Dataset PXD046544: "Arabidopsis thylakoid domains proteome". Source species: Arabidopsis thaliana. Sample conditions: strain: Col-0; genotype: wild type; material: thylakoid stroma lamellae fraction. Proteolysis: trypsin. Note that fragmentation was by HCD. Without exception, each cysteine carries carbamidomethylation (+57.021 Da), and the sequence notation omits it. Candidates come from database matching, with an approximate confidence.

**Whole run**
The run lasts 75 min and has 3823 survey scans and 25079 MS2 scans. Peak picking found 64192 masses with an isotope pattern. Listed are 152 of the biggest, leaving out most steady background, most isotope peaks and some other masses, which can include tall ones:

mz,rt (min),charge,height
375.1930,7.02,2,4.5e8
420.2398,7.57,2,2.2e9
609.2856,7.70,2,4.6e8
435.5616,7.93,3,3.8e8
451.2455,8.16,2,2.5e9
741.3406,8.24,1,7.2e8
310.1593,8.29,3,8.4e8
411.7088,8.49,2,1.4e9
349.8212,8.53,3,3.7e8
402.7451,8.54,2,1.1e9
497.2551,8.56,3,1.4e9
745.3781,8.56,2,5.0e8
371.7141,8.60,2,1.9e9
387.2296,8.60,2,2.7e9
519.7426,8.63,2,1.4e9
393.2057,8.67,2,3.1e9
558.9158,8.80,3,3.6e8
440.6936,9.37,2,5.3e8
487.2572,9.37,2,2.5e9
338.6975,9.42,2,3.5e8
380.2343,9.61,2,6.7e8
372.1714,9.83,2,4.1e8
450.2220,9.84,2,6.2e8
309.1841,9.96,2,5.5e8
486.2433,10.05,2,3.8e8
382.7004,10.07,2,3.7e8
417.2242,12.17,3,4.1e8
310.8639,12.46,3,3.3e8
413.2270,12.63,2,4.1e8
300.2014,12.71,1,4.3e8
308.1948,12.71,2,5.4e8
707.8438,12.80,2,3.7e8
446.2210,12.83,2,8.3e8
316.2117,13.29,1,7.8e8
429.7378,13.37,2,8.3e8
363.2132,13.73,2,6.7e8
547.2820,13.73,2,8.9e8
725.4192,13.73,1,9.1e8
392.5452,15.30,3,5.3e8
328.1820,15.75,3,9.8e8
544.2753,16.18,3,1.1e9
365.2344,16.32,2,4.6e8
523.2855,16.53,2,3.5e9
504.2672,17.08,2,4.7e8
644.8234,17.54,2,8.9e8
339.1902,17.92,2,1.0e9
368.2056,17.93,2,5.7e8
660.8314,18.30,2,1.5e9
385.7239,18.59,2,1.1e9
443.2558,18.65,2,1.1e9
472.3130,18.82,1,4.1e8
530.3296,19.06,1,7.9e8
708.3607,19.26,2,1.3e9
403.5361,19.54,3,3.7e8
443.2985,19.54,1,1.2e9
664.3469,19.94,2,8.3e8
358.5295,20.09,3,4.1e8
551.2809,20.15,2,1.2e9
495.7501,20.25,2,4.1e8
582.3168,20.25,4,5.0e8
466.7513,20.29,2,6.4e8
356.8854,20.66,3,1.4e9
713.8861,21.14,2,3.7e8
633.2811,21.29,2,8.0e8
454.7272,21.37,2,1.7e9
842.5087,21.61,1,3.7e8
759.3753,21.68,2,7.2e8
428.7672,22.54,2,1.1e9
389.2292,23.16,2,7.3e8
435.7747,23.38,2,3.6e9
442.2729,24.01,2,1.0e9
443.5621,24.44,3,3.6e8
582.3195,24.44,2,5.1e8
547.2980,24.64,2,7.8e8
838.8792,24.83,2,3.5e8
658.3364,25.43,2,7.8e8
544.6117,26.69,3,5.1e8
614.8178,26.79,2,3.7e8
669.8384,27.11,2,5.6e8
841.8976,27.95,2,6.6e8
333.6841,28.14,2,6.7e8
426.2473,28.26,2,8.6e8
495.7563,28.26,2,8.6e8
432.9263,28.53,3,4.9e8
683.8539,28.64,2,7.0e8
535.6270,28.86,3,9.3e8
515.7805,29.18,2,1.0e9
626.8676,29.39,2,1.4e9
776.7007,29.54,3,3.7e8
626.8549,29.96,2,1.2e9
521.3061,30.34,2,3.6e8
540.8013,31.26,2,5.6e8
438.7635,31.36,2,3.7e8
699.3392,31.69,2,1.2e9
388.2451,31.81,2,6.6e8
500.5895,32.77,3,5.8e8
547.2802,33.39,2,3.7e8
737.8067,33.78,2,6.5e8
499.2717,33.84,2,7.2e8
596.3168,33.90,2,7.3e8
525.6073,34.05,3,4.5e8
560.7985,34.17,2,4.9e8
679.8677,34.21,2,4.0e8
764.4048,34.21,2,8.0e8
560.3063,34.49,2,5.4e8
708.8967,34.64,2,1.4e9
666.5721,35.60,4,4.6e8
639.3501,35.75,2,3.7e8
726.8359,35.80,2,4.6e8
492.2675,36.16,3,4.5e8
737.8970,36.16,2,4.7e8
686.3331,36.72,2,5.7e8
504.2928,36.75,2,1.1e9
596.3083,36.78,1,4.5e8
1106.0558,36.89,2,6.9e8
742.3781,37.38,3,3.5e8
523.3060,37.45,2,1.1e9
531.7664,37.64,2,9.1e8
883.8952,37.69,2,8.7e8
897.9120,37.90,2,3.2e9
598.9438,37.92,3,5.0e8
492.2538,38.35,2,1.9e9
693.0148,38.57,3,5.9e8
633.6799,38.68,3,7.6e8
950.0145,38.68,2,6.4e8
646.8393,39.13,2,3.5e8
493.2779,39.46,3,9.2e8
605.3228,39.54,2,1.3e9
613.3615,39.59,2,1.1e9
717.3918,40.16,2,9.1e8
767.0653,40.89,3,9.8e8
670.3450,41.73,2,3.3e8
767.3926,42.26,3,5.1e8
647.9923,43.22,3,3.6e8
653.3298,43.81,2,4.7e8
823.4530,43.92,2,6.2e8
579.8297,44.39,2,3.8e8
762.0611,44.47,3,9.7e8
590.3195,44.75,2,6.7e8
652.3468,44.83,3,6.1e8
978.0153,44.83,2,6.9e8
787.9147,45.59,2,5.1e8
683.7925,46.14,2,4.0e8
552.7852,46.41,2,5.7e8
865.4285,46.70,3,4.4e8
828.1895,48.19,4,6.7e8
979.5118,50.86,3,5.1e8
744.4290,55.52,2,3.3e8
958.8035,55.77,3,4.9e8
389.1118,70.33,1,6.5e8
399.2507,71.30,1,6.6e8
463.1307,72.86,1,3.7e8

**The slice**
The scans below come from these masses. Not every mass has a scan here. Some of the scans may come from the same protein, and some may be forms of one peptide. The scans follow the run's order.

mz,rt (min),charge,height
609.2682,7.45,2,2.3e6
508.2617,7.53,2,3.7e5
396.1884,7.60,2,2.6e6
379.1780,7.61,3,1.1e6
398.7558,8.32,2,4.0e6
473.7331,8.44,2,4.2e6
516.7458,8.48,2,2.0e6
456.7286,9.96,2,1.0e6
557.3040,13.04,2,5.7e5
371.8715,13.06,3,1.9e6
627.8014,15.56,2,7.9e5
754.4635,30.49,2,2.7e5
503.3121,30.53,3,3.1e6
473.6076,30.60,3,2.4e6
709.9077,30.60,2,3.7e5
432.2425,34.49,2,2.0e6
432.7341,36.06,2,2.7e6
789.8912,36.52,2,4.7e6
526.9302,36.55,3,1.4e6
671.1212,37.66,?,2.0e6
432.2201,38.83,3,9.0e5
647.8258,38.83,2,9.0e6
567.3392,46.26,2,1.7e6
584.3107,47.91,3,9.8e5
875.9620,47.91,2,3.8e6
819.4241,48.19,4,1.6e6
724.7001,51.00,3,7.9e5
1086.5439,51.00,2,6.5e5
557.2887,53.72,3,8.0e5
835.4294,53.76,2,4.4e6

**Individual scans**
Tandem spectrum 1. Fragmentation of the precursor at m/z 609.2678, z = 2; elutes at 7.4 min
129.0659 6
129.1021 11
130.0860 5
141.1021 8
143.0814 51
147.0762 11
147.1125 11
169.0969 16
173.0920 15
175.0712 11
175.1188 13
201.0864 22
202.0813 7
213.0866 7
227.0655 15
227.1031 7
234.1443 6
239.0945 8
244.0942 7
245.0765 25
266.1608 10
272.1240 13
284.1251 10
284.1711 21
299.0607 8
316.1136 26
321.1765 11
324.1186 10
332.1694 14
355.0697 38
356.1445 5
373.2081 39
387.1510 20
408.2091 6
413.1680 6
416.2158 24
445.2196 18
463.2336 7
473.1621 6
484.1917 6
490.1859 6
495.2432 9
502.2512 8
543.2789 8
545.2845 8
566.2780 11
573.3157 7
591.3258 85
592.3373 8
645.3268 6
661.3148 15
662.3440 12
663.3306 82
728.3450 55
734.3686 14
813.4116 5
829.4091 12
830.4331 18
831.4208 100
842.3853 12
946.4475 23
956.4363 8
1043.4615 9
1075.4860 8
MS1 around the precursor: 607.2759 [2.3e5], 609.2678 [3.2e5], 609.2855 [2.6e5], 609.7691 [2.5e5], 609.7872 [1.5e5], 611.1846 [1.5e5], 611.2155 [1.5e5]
Leading candidate: SSSNNPEEPEK - confident, 99%
Peak labels:
  728.3450 y6
  373.2081 y3
  842.3853 y7
  147.1125 y1
  175.0712 b2
  129.1021 y1-H2O
  147.0762 a2
  1043.4615 y9
  502.2512 y4
  956.4363 y8
  244.0942 b3-H2O
  473.1621 b5-NH3
  490.1859 b5
  130.0860 y1-NH3
Looks chimeric with: AAEDPAPASSSSK (2+, m/z 609.29): b2 143.0814, y2 234.1443, b3 272.1240, y3 321.1765, b4 387.1510, y4 408.2091, y5 495.2432, y6 566.2780, y7 663.3306, y8 734.3686, y9 831.4208, y10 946.4475, y11 1075.4860

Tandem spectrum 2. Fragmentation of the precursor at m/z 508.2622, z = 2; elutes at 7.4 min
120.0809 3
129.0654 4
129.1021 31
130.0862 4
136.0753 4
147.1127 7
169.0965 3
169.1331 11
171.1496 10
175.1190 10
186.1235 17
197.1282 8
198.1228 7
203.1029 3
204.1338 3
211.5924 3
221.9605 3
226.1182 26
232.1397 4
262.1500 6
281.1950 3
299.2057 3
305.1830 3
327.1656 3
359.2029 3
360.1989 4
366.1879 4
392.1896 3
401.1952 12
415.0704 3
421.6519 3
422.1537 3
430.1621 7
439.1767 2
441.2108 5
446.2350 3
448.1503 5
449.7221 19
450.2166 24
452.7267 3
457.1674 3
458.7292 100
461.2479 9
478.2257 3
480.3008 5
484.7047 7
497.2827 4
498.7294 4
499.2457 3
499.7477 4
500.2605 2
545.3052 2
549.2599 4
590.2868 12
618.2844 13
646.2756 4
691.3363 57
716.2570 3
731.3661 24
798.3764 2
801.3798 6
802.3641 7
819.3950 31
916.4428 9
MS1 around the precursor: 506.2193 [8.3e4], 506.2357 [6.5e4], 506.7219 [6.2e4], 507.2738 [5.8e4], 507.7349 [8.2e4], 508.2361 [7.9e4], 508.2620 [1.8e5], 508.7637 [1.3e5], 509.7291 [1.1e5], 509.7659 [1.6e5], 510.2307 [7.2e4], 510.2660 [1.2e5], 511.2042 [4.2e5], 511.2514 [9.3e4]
Leading candidate: VPQTETQGR - confident, 99%
Peak labels:
  458.7292 y8 2+
  691.3363 y6
  819.3950 y7
  226.1182 internal-PQ
  450.2166 y8-NH3 2+
  449.7221 y8-H2O 2+
  590.2868 y5
  401.1952 y7-H2O 2+
  169.1331 a2
  175.1190 y1
  461.2479 y4
  916.4428 y8
  197.1282 b2
  198.1228 internal-PQ-CO
  802.3641 y7-NH3
  801.3798 y7-H2O
  232.1397 y2
  499.7477 precursor-NH3 2+
  360.1989 y3
  327.1656 internal-PQT

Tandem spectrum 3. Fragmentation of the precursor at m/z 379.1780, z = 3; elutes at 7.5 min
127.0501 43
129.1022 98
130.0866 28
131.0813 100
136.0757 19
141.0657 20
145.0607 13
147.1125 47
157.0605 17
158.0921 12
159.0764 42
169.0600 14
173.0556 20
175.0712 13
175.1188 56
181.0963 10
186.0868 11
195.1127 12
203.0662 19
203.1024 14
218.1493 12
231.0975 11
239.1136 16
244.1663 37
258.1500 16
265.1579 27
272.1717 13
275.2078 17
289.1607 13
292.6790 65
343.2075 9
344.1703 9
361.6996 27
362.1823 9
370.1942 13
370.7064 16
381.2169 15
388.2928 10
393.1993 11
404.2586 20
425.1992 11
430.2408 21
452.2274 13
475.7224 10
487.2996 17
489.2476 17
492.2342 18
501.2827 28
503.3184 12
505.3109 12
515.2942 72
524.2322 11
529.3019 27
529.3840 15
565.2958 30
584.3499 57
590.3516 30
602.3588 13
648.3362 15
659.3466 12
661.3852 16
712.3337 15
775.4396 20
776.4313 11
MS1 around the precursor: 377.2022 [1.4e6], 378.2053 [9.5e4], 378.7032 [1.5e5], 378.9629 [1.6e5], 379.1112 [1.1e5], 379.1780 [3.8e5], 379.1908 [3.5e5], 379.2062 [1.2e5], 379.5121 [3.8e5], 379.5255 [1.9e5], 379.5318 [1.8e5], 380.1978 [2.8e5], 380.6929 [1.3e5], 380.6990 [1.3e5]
Leading candidate: ANTHM(+15.99)PSYAK - confident, 99%
Peak labels:
  129.1022 y1-H2O
  147.1125 y1
  565.2958 y5
  130.0866 y1-NH3
  136.0757 imm Y
  712.3337 y6
  648.3362 y6-CH4SO
  169.0600 b2-NH3
  158.0921 a2
  218.1493 y2
  186.0868 b2
  425.1992 y7 2+
  524.2322 y9-NH3 2+
  393.1993 y7-CH4SO 2+
  475.7224 y8 2+

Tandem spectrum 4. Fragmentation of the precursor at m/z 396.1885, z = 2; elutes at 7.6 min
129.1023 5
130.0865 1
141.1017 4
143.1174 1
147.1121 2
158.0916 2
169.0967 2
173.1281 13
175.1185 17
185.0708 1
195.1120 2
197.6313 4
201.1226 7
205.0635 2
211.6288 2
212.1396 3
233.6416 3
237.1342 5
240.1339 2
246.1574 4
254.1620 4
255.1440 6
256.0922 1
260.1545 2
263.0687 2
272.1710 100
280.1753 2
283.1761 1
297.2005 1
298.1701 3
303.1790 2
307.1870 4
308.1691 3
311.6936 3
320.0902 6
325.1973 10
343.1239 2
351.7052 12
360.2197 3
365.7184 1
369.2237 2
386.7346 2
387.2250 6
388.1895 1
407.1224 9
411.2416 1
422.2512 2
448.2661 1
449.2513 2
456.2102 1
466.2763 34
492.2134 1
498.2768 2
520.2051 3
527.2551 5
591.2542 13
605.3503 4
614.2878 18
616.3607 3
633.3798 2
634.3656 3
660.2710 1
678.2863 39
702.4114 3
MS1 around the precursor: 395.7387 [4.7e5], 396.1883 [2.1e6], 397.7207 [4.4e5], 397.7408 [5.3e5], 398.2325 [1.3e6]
Leading candidate: ISGM(+15.99)DPR - probable, 95%
Peak labels:
  272.1710 y2
  678.2863 y6
  614.2878 y6-CH4SO
  175.1185 y1
  591.2542 y5
  173.1281 a2
  407.1224 internal-SGM(+15.99)D
  201.1226 b2
  320.0902 internal-GM(+15.99)D
  255.1440 y2-NH3
  527.2551 y5-CH4SO
  254.1620 y2-H2O
  520.2051 b5
  263.0687 internal-M(+15.99)D
  240.1339 b3-H2O
  158.0916 y1-NH3
  205.0635 internal-GM(+15.99)
  660.2710 y6-H2O
  492.2134 a5
  456.2102 b5-CH4SO

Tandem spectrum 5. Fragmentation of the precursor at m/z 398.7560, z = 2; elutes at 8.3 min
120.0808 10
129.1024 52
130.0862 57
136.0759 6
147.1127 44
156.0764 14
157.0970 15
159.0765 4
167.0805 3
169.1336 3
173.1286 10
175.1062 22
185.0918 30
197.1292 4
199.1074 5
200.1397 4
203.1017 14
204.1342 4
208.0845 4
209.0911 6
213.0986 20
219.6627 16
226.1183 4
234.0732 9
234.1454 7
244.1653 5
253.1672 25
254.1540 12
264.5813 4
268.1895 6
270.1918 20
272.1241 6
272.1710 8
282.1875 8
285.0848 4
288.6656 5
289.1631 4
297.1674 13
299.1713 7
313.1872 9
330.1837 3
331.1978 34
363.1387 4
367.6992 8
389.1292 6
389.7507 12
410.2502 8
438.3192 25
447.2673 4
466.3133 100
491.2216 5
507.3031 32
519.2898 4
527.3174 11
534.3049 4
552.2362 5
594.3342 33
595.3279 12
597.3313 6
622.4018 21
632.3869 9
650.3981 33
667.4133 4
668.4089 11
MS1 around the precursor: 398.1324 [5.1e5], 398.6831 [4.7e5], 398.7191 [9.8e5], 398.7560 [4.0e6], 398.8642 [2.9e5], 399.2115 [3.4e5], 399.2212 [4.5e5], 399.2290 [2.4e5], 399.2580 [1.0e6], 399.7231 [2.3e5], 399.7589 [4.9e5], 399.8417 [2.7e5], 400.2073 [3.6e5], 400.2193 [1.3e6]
Leading candidate: LRPVPSK - likely, 80%
Peak labels:
  466.3133 b4
  130.0862 y1-NH3
  129.1024 y1-H2O
  147.1127 y1
  331.1978 y3
  650.3981 b6
  185.0918 internal-PS
  253.1672 b2-NH3
  438.3192 a4
  622.4018 a6
  270.1918 b2
  157.0970 internal-PS-CO
  389.7507 precursor-H2O 2+
  527.3174 y5
  313.1872 y3-H2O
  632.3869 b6-H2O
  282.1875 b5 2+
  234.1454 y2
  197.1292 internal-PV
  169.1336 internal-PV-CO
  167.0805 internal-PS-H2O

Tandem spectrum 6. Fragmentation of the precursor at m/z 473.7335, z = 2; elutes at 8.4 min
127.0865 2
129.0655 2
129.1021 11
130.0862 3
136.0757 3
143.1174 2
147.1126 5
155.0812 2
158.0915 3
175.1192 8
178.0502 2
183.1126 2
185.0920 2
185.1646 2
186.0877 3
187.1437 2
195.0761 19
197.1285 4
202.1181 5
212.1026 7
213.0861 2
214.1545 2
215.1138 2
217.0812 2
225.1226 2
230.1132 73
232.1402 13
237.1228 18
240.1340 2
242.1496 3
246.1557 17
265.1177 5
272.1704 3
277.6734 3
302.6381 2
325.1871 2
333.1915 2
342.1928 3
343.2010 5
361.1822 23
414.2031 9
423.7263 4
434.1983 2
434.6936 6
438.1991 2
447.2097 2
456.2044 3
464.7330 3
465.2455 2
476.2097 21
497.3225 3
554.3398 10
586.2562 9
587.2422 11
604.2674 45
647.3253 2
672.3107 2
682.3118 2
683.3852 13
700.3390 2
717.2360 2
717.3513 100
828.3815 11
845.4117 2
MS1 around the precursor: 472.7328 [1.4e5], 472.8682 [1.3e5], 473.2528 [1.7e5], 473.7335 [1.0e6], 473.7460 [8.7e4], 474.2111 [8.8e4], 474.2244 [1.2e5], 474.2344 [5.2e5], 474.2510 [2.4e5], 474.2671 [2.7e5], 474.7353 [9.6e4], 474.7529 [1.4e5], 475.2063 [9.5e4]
Leading candidate: TQIQDEGR - confident, 99%
Peak labels:
  717.3513 y6
  230.1132 b2
  604.2674 y5
  361.1822 y3
  476.2097 y4
  232.1402 y2
  587.2422 y5-NH3
  828.3815 y7-NH3
  414.2031 y7-H2O 2+
  586.2562 y5-H2O
  175.1192 y1
  212.1026 b2-H2O
  343.2010 b3
  202.1181 a2
  242.1496 internal-QI
  158.0915 y1-NH3
  213.0861 b2-NH3
  845.4117 y7
  325.1871 b3-H2O
  215.1138 y2-NH3
  302.6381 y5 2+
  214.1545 internal-QI-CO

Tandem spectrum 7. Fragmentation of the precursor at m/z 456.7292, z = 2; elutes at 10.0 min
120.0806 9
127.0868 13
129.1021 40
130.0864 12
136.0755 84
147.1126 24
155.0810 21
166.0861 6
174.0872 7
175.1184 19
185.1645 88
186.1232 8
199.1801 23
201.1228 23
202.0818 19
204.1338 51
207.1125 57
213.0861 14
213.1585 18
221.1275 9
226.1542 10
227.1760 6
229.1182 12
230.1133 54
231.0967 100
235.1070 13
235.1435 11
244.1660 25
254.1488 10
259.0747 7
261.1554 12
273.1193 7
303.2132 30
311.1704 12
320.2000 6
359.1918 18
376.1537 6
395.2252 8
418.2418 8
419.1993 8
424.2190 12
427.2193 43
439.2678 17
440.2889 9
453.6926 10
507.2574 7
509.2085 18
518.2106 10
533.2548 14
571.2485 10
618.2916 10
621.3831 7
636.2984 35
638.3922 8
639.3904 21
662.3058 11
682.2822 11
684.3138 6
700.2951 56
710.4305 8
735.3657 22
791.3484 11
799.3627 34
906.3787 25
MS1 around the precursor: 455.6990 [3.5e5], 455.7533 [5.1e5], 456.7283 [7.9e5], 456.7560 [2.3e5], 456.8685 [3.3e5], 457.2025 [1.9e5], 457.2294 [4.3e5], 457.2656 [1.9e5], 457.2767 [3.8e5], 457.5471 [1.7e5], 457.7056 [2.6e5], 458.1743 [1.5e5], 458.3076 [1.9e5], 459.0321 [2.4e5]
Leading candidate: IVEM(+15.99)YNK - confident, 99%
Peak labels:
  185.1645 a2
  136.0755 imm Y
  700.2951 y5
  129.1021 y1-H2O
  636.2984 y5-CH4SO
  799.3627 y6
  147.1126 y1
  735.3657 y6-CH4SO
  213.1585 b2
  130.0864 y1-NH3
  424.2190 y3
  261.1554 y2
  682.2822 y5-H2O
  571.2485 y4
  507.2574 y4-CH4SO
  376.1537 internal-VEM(+15.99)

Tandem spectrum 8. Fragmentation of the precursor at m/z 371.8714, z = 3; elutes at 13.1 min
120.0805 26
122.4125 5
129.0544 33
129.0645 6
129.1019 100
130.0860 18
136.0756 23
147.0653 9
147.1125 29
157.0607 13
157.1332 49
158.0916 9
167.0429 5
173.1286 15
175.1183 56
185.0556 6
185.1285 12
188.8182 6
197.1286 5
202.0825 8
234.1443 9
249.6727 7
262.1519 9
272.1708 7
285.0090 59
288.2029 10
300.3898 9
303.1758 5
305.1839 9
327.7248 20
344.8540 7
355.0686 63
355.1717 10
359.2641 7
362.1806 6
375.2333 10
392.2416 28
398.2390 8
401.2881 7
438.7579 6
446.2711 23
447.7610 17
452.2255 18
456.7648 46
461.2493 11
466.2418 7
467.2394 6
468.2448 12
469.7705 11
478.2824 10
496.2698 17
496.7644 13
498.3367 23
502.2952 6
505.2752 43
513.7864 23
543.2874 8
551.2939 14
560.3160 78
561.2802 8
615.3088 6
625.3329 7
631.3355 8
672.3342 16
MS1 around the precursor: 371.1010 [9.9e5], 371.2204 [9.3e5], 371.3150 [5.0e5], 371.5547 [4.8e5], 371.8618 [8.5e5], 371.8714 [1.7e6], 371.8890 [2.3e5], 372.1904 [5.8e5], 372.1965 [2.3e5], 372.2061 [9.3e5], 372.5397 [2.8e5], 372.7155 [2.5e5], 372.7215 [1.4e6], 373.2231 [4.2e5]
Leading candidate: SNEERPILR - confident, 99%
Peak labels:
  175.1183 y1
  456.7648 y7 2+
  505.2752 y8-NH3 2+
  392.2416 y6 2+
  513.7864 y8 2+
  498.3367 y4
  327.7248 y5 2+
  447.7610 y7-H2O 2+
  461.2493 b8-H2O 2+
  288.2029 y2
  158.0916 y1-NH3
  202.0825 b2
  249.6727 y4 2+
  401.2881 y3
  185.0556 b2-NH3

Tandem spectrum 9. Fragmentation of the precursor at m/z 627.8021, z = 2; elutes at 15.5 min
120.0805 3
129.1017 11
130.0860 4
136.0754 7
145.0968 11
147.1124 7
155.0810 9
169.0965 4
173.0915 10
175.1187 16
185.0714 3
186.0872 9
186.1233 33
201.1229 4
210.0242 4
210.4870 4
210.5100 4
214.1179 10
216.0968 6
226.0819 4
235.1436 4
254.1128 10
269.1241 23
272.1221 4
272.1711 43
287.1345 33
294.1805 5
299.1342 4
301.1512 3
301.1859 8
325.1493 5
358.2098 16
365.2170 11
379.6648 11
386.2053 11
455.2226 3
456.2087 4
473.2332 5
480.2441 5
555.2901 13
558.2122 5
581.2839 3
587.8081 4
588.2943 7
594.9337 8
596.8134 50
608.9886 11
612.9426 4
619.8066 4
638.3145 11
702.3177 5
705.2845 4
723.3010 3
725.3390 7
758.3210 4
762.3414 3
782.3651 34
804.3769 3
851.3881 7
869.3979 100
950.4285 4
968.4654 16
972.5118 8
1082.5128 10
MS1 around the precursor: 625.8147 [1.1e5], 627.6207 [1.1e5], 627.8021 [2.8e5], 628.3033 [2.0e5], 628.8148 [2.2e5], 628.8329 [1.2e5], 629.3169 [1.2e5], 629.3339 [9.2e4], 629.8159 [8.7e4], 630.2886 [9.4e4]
Leading candidate: ATNVSGSGTDAFK - confident, 99%
Peak labels:
  869.3979 y9
  782.3651 y8
  287.1345 b3
  186.1233 internal-NV-CO
  269.1241 b3-H2O
  358.2098 a4
  968.4654 y10
  145.0968 a2
  386.2053 b4
  638.3145 y6
  129.1017 y1-H2O
  365.2170 y3
  214.1179 internal-NV
  173.0915 b2
  1082.5128 y11
  155.0810 b2-H2O
  147.1124 y1
  725.3390 y7
  851.3881 y9-H2O
  216.0968 internal-TN
  294.1805 y2
  473.2332 b5
  480.2441 y4
  456.2087 b5-NH3
  130.0860 y1-NH3
  301.1512 internal-NVS
  455.2226 b5-H2O
  120.0805 imm F

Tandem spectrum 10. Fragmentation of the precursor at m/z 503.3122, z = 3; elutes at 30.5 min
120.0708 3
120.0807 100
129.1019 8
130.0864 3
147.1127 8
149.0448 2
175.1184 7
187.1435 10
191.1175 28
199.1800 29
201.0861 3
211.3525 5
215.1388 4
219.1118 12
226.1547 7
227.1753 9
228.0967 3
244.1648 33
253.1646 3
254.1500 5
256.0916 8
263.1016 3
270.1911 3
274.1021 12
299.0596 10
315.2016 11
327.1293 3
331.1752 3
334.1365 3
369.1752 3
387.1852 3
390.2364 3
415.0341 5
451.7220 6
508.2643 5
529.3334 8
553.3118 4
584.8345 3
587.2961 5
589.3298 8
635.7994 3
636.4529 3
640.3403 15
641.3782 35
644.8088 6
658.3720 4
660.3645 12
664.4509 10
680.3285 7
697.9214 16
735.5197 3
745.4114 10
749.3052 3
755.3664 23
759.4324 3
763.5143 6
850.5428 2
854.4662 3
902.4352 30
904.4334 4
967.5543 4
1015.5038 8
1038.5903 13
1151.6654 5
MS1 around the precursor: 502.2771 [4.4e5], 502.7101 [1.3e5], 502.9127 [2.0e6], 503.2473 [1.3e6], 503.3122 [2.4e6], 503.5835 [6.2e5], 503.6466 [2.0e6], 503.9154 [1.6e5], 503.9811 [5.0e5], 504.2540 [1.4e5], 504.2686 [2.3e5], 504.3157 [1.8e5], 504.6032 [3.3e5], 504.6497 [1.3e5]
Leading candidate: LLLRPAVSETIAPK - confident, 99%
Peak labels:
  641.3782 y12 2+
  244.1648 y2
  199.1800 a2
  697.9214 y13 2+
  315.2016 y3
  664.4509 b6
  745.4114 y7
  227.1753 b2
  129.1019 y1-H2O
  147.1127 y1
  529.3334 y5
  226.1547 y2-H2O
  763.5143 b7
  658.3720 y6
  130.0864 y1-NH3
  387.1852 internal-AVSE
  584.8345 y11 2+
  636.4529 a6
  735.5197 a7
  850.5428 b8

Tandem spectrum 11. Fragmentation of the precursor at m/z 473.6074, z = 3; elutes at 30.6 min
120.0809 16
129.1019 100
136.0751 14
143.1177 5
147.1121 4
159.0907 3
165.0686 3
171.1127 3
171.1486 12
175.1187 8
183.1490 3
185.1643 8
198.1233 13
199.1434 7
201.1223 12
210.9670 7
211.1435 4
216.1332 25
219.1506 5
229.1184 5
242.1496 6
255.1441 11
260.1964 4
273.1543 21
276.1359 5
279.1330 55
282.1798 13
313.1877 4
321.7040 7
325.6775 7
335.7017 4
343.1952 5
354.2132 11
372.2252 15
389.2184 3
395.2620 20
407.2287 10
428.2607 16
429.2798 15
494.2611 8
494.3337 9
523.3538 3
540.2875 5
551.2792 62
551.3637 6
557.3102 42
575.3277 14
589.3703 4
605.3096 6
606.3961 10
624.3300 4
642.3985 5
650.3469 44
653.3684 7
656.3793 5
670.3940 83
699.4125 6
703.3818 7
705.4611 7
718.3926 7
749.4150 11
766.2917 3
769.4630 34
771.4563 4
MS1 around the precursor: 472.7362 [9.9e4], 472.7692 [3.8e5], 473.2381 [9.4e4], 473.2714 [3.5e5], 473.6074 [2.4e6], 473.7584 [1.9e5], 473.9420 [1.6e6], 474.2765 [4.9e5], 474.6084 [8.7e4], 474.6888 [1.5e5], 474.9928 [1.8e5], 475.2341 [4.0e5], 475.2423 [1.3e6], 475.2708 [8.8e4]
Leading candidate: M(+15.99)KPLALVVGSKPY - confident, 98%
Peak labels:
  670.3940 b6
  551.2792 y5
  279.1330 y2
  650.3469 y6
  557.3102 b5
  769.4630 b7
  216.1332 internal-SK
  273.1543 internal-GSK
  395.2620 internal-PLAL
  372.2252 internal-VGSK
  136.0751 imm Y
  198.1233 internal-SK-H2O
  282.1798 internal-PLA
  171.1486 internal-VV-CO
  749.4150 y7
  255.1441 internal-GSK-H2O
  606.3961 b6-CH4SO
  407.2287 y3
  494.3337 internal-PLALV
  494.2611 y4
  325.6775 y6 2+
  653.3684 b6-NH3
  705.4611 b7-CH4SO
  199.1434 internal-VV
  642.3985 a6
  540.2875 b5-NH3
  343.1952 internal-VVGS
  276.1359 b2
  313.1877 internal-SKP
  335.7017 b6 2+
  211.1435 internal-PL
  183.1490 internal-PL-CO
  389.2184 y3-H2O

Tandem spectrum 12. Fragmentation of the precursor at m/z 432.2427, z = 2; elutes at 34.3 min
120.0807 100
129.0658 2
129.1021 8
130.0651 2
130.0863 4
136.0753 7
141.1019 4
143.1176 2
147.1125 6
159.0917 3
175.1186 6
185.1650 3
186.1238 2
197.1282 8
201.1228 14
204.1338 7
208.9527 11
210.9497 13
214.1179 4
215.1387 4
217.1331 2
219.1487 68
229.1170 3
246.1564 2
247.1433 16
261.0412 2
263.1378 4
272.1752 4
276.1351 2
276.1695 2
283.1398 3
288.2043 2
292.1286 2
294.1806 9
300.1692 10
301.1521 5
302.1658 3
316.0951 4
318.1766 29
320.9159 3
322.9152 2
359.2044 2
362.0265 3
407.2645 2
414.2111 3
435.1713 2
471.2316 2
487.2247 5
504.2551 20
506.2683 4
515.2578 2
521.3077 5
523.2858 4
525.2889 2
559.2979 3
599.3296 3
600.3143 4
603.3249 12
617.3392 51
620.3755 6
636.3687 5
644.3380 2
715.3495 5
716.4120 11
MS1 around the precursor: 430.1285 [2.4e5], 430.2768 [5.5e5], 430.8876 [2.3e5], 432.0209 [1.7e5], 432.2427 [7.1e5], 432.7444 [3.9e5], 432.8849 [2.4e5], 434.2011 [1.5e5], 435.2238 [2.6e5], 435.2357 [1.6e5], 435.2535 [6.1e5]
Leading candidate: FVLWNGK - confident, 99%
Peak labels:
  120.0807 imm F
  219.1487 a2
  617.3392 y5
  318.1766 y3
  504.2551 y4
  247.1433 b2
  716.4120 y6
  300.1692 internal-LW
  129.1021 y1-H2O
  204.1338 y2
  147.1125 y1
  301.1521 y3-NH3
  487.2247 y4-NH3
  600.3143 y5-NH3
  272.1752 internal-LW-CO
  130.0863 y1-NH3
  414.2111 internal-LWN
  159.0917 imm W
  471.2316 internal-LWNG
  186.1238 y2-H2O

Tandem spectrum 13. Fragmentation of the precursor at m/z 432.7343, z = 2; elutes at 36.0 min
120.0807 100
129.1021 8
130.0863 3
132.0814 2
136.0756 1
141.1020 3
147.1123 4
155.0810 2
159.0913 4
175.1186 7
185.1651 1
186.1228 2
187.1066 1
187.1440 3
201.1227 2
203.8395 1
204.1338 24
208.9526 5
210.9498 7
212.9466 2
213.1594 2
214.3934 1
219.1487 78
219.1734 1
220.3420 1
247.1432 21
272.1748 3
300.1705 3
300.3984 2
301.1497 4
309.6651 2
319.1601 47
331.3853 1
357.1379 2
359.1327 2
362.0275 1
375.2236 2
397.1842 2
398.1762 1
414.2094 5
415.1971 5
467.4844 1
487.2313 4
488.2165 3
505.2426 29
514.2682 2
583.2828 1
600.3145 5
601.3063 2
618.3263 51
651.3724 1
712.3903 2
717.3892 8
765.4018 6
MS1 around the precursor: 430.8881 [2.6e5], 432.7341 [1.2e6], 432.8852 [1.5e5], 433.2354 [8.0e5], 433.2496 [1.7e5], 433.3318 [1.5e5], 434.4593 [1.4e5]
Relative to scan 12, the neutral mass is about 0.98 Da heavier. Recurring here: scan 12's b2, y1 and y2. Shifted by that mass: that scan's y3 to 319.1601, y4 to 505.2426, y5 to 618.3263, y6 to 717.3892.
Leading candidate: FVLWN(+0.98)GK - confident, 99%
Peak labels:
  120.0807 imm F
  219.1487 a2
  618.3263 y5
  319.1601 y3
  505.2426 y4
  204.1338 y2
  247.1432 b2
  129.1021 y1-H2O
  717.3892 y6
  415.1971 internal-LWN(+0.98)
  487.2313 y4-H2O
  159.0913 imm W
  301.1497 y5-NH3 2+
  147.1123 y1
  272.1748 internal-LW-CO
  488.2165 y4-NH3
  130.0863 y1-NH3
  300.1705 internal-LW
  186.1228 y2-H2O
  359.1327 internal-WN(+0.98)G
  213.1594 internal-VL
  309.6651 y5 2+
  514.2682 internal-VLWN(+0.98)
  185.1651 internal-VL-CO
  187.1066 y2-NH3

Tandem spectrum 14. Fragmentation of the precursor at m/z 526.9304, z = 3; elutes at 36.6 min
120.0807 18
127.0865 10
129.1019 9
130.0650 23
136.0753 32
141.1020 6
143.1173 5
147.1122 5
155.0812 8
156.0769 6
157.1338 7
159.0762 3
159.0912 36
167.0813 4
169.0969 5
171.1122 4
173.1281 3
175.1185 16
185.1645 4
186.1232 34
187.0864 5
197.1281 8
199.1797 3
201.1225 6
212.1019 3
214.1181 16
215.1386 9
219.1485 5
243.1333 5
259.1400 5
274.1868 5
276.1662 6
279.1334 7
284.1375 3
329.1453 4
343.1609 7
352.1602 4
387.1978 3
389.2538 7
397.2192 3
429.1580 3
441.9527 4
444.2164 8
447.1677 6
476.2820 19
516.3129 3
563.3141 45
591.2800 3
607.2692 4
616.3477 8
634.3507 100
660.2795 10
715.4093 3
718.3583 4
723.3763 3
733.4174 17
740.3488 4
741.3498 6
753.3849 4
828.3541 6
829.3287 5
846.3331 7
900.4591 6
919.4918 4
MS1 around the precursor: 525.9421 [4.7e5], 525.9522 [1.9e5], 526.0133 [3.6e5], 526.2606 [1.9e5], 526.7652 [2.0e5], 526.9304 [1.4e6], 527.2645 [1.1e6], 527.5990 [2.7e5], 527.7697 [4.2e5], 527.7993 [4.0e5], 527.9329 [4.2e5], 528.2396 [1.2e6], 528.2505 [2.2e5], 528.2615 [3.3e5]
Leading candidate: NVETTDWVASSLTR - confident, 99%
Peak labels:
  634.3507 y6
  563.3141 y5
  159.0912 imm W
  186.1232 a2
  476.2820 y4
  733.4174 y7
  214.1181 b2
  175.1185 y1
  660.2795 b6
  215.1386 internal-LT
  197.1281 internal-LT-H2O
  389.2538 y3
  343.1609 b3
  276.1662 y2
  201.1225 internal-SL
  828.3541 b7-H2O
  143.1173 internal-VA-CO
  259.1400 y2-NH3
  829.3287 b7-NH3
  919.4918 y8
  171.1122 internal-VA
  159.0762 internal-AS
  173.1281 internal-SL-CO
  715.4093 y7-H2O

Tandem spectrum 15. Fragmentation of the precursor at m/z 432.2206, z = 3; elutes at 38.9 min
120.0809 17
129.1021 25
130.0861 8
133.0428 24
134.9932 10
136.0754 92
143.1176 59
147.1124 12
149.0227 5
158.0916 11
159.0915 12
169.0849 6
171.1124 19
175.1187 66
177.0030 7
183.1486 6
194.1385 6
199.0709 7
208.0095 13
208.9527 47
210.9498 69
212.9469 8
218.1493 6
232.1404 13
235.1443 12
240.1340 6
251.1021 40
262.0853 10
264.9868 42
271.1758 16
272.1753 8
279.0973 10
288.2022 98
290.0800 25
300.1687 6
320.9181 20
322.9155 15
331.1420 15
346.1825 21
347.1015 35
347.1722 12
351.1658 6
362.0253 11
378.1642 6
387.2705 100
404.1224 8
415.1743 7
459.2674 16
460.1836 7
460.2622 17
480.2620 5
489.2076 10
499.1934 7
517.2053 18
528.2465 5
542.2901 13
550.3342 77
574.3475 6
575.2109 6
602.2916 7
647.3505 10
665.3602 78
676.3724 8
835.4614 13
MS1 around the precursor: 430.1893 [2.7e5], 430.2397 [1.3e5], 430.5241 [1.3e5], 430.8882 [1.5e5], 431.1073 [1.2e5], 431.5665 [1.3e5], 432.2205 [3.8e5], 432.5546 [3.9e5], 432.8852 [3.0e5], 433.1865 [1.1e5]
Leading candidate: GLCEGIDYVLR - confident, 99%
Peak labels:
  387.2705 y3
  288.2022 y2
  136.0754 imm Y
  665.3602 y5
  550.3342 y4
  175.1187 y1
  143.1176 a2
  251.1021 internal-DY-CO
  347.1015 internal-CEG
  290.0800 internal-CE
  133.0428 imm C(cam)
  171.1124 b2
  517.2053 b5
  271.1758 y2-NH3
  331.1420 b3
  835.4614 y7
  158.0916 y1-NH3
  489.2076 a5
  279.0973 internal-DY
  262.0853 internal-CE-CO
  647.3505 y5-H2O
  499.1934 b5-H2O
  460.1836 b4
  378.1642 internal-DYV
  194.1385 y3 2+

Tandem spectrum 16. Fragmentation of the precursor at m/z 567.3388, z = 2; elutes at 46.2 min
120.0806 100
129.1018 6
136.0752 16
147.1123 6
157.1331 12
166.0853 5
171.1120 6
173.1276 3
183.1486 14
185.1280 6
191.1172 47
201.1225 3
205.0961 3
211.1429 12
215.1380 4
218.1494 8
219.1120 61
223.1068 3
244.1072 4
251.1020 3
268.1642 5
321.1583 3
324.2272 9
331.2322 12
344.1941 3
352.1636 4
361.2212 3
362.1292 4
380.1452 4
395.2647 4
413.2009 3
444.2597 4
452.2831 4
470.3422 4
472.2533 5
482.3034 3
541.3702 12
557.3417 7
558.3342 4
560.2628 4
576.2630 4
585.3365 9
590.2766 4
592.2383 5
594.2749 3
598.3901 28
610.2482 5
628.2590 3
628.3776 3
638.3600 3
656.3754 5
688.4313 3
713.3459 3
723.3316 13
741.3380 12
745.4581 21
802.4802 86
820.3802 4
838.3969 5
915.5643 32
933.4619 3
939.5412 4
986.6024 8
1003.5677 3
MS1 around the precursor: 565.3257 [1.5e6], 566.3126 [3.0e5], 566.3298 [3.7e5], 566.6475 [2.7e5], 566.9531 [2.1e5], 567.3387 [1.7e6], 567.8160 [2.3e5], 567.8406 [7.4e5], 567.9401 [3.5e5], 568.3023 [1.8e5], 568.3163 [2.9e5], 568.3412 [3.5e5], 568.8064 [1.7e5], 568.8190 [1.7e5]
Leading candidate: FAIGFGPILAK - confident, 99%
Peak labels:
  120.0806 imm F
  802.4802 y8
  219.1120 b2
  191.1172 a2
  915.5643 y9
  598.3901 y6
  745.4581 y7
  183.1486 internal-PI-CO
  211.1429 internal-PI
  541.3702 y5
  331.2322 y3
  157.1331 internal-AI-CO
  324.2272 internal-PIL
  986.6024 y10
  218.1494 y2
  147.1123 y1
  129.1018 y1-H2O
  185.1280 internal-AI
  171.1120 internal-IG
  268.1642 internal-GPI
  395.2647 internal-PILA
  558.3342 precursor-H2O 2+
  201.1225 y2-NH3
  205.0961 internal-GF

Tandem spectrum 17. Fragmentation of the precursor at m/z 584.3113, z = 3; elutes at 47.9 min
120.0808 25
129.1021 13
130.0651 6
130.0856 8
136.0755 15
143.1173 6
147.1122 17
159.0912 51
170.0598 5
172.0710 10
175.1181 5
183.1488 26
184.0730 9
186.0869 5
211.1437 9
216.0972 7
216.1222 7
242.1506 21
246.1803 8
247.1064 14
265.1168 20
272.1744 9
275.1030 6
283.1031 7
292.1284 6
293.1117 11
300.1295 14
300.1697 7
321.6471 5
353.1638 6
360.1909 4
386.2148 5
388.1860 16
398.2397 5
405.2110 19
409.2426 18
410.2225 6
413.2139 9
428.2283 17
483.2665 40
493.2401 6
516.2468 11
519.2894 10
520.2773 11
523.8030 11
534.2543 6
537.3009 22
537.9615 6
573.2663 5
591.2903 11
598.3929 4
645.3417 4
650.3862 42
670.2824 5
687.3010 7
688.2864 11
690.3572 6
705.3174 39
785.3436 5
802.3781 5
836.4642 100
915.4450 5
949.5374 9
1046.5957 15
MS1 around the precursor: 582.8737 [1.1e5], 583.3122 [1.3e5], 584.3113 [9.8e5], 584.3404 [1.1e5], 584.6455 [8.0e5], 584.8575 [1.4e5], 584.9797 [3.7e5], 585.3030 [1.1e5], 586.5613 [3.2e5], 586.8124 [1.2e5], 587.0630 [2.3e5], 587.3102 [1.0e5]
Leading candidate: EYLQGNPLWLQYVK - confident, 99%
Peak labels:
  836.4642 y6
  159.0912 imm W
  650.3862 y5
  705.3174 b6
  183.1488 internal-PL-CO
  537.3009 y4
  242.1506 internal-LQ
  265.1168 a2
  405.2110 internal-YLQ
  409.2426 y3
  147.1122 y1
  428.2283 internal-WLQ
  388.1860 b3-H2O
  1046.5957 y8
  136.0755 imm Y
  300.1295 internal-QGN
  129.1021 y1-H2O
  688.2864 b6-NH3
  523.8030 y8 2+
  520.2773 y4-NH3
  516.2468 b4-H2O
  591.2903 internal-WLQY
  293.1117 b2
  172.0710 internal-GN
  519.2894 y4-H2O
  272.1744 internal-LW-CO
  211.1437 internal-PL
  413.2139 internal-LQGN
  246.1803 y2
  130.0856 y1-NH3
  300.1697 internal-LW
  687.3010 b6-H2O
  410.2225 y6-NH3 2+
  292.1284 internal-QY
  534.2543 b4
  275.1030 b2-H2O
  785.3436 b7-NH3
  573.2663 b5-H2O
  186.0869 internal-QG
  915.4450 b8

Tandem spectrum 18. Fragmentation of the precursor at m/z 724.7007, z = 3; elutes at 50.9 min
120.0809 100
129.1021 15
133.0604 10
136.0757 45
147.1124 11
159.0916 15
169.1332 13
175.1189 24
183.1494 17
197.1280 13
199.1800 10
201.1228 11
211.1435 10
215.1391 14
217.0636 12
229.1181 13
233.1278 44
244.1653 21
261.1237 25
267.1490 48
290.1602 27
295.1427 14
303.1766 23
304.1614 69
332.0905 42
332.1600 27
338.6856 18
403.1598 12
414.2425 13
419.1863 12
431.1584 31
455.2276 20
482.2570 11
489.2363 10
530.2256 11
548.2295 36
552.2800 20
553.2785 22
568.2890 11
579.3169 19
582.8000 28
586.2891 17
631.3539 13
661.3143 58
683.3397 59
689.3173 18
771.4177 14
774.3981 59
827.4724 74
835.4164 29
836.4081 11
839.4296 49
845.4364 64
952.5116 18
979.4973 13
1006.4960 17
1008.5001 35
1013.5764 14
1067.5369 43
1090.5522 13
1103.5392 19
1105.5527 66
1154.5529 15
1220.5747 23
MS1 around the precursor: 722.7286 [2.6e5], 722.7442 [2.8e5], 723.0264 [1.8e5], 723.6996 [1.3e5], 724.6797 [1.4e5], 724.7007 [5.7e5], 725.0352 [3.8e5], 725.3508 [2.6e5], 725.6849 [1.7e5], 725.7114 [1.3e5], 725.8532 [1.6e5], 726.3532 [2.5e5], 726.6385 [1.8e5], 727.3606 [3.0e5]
Leading candidate: TPVSPPPYIDPYALLEDER - probable, 95%
Peak labels:
  304.1614 y2
  1105.5527 y9
  845.4364 y7
  683.3397 internal-PPPYID
  774.3981 y6
  661.3143 y5
  839.4296 b8
  136.0757 imm Y
  1067.5369 b10
  548.2295 y4
  1008.5001 y8
  332.1600 internal-PYA
  175.1189 y1
  1220.5747 y10
  553.2785 y9 2+
  455.2276 internal-PPPY
  579.3169 b6
  952.5116 b9
  586.2891 internal-PPYID
  419.1863 y3
  530.2256 y4-H2O
  482.2570 b5
  489.2363 internal-PYID

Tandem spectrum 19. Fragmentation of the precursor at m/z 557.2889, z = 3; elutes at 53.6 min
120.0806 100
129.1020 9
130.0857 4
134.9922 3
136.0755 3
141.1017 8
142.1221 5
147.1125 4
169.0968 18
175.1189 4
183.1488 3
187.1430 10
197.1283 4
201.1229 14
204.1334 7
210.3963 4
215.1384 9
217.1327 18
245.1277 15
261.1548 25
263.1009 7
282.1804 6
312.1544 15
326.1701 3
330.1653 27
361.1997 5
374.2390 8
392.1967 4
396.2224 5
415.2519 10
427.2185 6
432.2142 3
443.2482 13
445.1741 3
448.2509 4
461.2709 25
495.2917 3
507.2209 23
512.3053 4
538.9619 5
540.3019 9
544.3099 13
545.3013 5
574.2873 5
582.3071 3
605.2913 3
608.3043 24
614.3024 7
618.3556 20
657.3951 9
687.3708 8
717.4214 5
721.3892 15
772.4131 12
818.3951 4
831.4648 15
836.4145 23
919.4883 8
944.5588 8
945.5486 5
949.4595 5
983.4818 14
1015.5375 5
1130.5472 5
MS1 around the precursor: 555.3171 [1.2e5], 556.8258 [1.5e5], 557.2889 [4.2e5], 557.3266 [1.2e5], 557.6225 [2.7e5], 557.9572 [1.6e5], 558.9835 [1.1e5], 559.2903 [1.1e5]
Leading candidate: LTDLPFFDLM(+15.99)SIGGK - confident, 99%
Peak labels:
  120.0806 imm F
  330.1653 b3
  461.2709 y5
  261.1548 y3
  608.3043 y6
  507.2209 internal-PFFD
  836.4145 y8
  217.1327 internal-PF-CO
  721.3892 y7
  245.1277 internal-PF
  312.1544 b3-H2O
  983.4818 y9
  201.1229 internal-SI
  443.2482 b4
  544.3099 y6-CH4SO
  772.4131 y8-CH4SO
  415.2519 a4
  187.1430 a2
  657.3951 y7-CH4SO
  540.3019 b5
  215.1384 b2
  129.1020 y1-H2O
  374.2390 y4
  687.3708 b6
  919.4883 y9-CH4SO
  263.1009 internal-FD
  614.3024 y11 2+
  204.1334 y2
  427.2185 internal-TDLP
  361.1997 y7 2+
  949.4595 b8
  1130.5472 y10
  147.1125 y1
  197.1283 b2-H2O
  392.1967 internal-PFF
  512.3053 a5
  130.0857 y1-NH3
  582.3071 y11-CH4SO 2+
  326.1701 internal-DLP

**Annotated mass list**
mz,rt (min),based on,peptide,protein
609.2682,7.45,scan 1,SSSNNPEEPEK,Transmembrane protein (A0A178VPF6)
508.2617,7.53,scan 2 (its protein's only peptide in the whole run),VPQTETQGR,APG3 (rests on one peptide)
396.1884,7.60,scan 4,ISGM(+15.99)DPR,Tubulin alpha-6 chain (A0A654EH35)
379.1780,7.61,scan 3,ANTHM(+15.99)PSYAK,HCAR
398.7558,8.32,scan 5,LRPVPSK (uncertain),"PPOX1, if the peptide is right"
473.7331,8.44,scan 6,TQIQDEGR,Transmembrane protein (A0A178VPF6)
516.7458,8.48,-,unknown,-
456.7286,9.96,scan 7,IVEM(+15.99)YNK,HCAR
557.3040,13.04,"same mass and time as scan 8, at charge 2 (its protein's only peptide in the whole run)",SNEERPILR,DNA-directed RNA polymerase subunit beta (A8MR80) (rests on one peptide)
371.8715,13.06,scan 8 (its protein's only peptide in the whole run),SNEERPILR,DNA-directed RNA polymerase subunit beta (A8MR80) (rests on one peptide)
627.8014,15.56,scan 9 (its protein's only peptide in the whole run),ATNVSGSGTDAFK,T3M22.5 (rests on one peptide)
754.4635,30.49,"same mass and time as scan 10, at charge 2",LLLRPAVSETIAPK,Transmembrane protein (A0A178VPF6)
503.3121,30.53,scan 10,LLLRPAVSETIAPK,Transmembrane protein (A0A178VPF6)
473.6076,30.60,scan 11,M(+15.99)KPLALVVGSKPY,FKBP17-2
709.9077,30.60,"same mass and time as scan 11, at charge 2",M(+15.99)KPLALVVGSKPY,FKBP17-2
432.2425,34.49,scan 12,FVLWNGK,PPOX1
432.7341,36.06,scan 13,FVLWN(+0.98)GK,PPOX1
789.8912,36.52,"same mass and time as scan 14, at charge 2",NVETTDWVASSLTR,FKBP17-2
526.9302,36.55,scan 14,NVETTDWVASSLTR,FKBP17-2
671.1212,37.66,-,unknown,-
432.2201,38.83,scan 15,GLCEGIDYVLR,FKBP17-2
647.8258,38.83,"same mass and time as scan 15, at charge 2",GLCEGIDYVLR,FKBP17-2
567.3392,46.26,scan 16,FAIGFGPILAK,ARASP (or a close relative)
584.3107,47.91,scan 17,EYLQGNPLWLQYVK,RPS9
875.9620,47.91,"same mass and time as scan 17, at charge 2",EYLQGNPLWLQYVK,RPS9
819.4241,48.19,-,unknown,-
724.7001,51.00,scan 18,TPVSPPPYIDPYALLEDER,Tubulin alpha-6 chain (A0A654EH35)
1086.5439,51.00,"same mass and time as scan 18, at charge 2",TPVSPPPYIDPYALLEDER,Tubulin alpha-6 chain (A0A654EH35)
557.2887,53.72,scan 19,LTDLPFFDLM(+15.99)SIGGK,PPOX1
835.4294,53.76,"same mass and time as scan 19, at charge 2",LTDLPFFDLM(+15.99)SIGGK,PPOX1

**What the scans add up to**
- Scans 1, 6 and 10: 3 peptides of Transmembrane protein (At2g04360, A0A178VPF6). These scans cover residues 67-85 and 339-352 of its 361 residues.
- Scans 3 and 7: 2 peptides of 7-hydroxymethyl chlorophyll a reductase, chloroplastic (HCAR, Q8GS60). These scans cover residues 434-443 and 445-451 of its 462 residues.
- Scans 4 and 18: 2 peptides of Tubulin alpha-6 chain (AN1_LOCUS4120, A0A654EH35). These scans cover residues 182-207 of its 209 residues.
- Scans 11, 14 and 15: 3 peptides of Peptidyl-prolyl cis-trans isomerase FKBP17-2, chloroplastic (FKBP17-2, Q9LDY5). These scans cover residues 61-74, 171-183 and 186-196 of its 247 residues.
- Scans 12, 13 and 19: 2 peptides of Protoporphyrinogen oxidase 1, chloroplastic (PPOX1, P55826). These scans cover residues 145-151 and 159-173 of its 537 residues. Scan 5 may belong here too.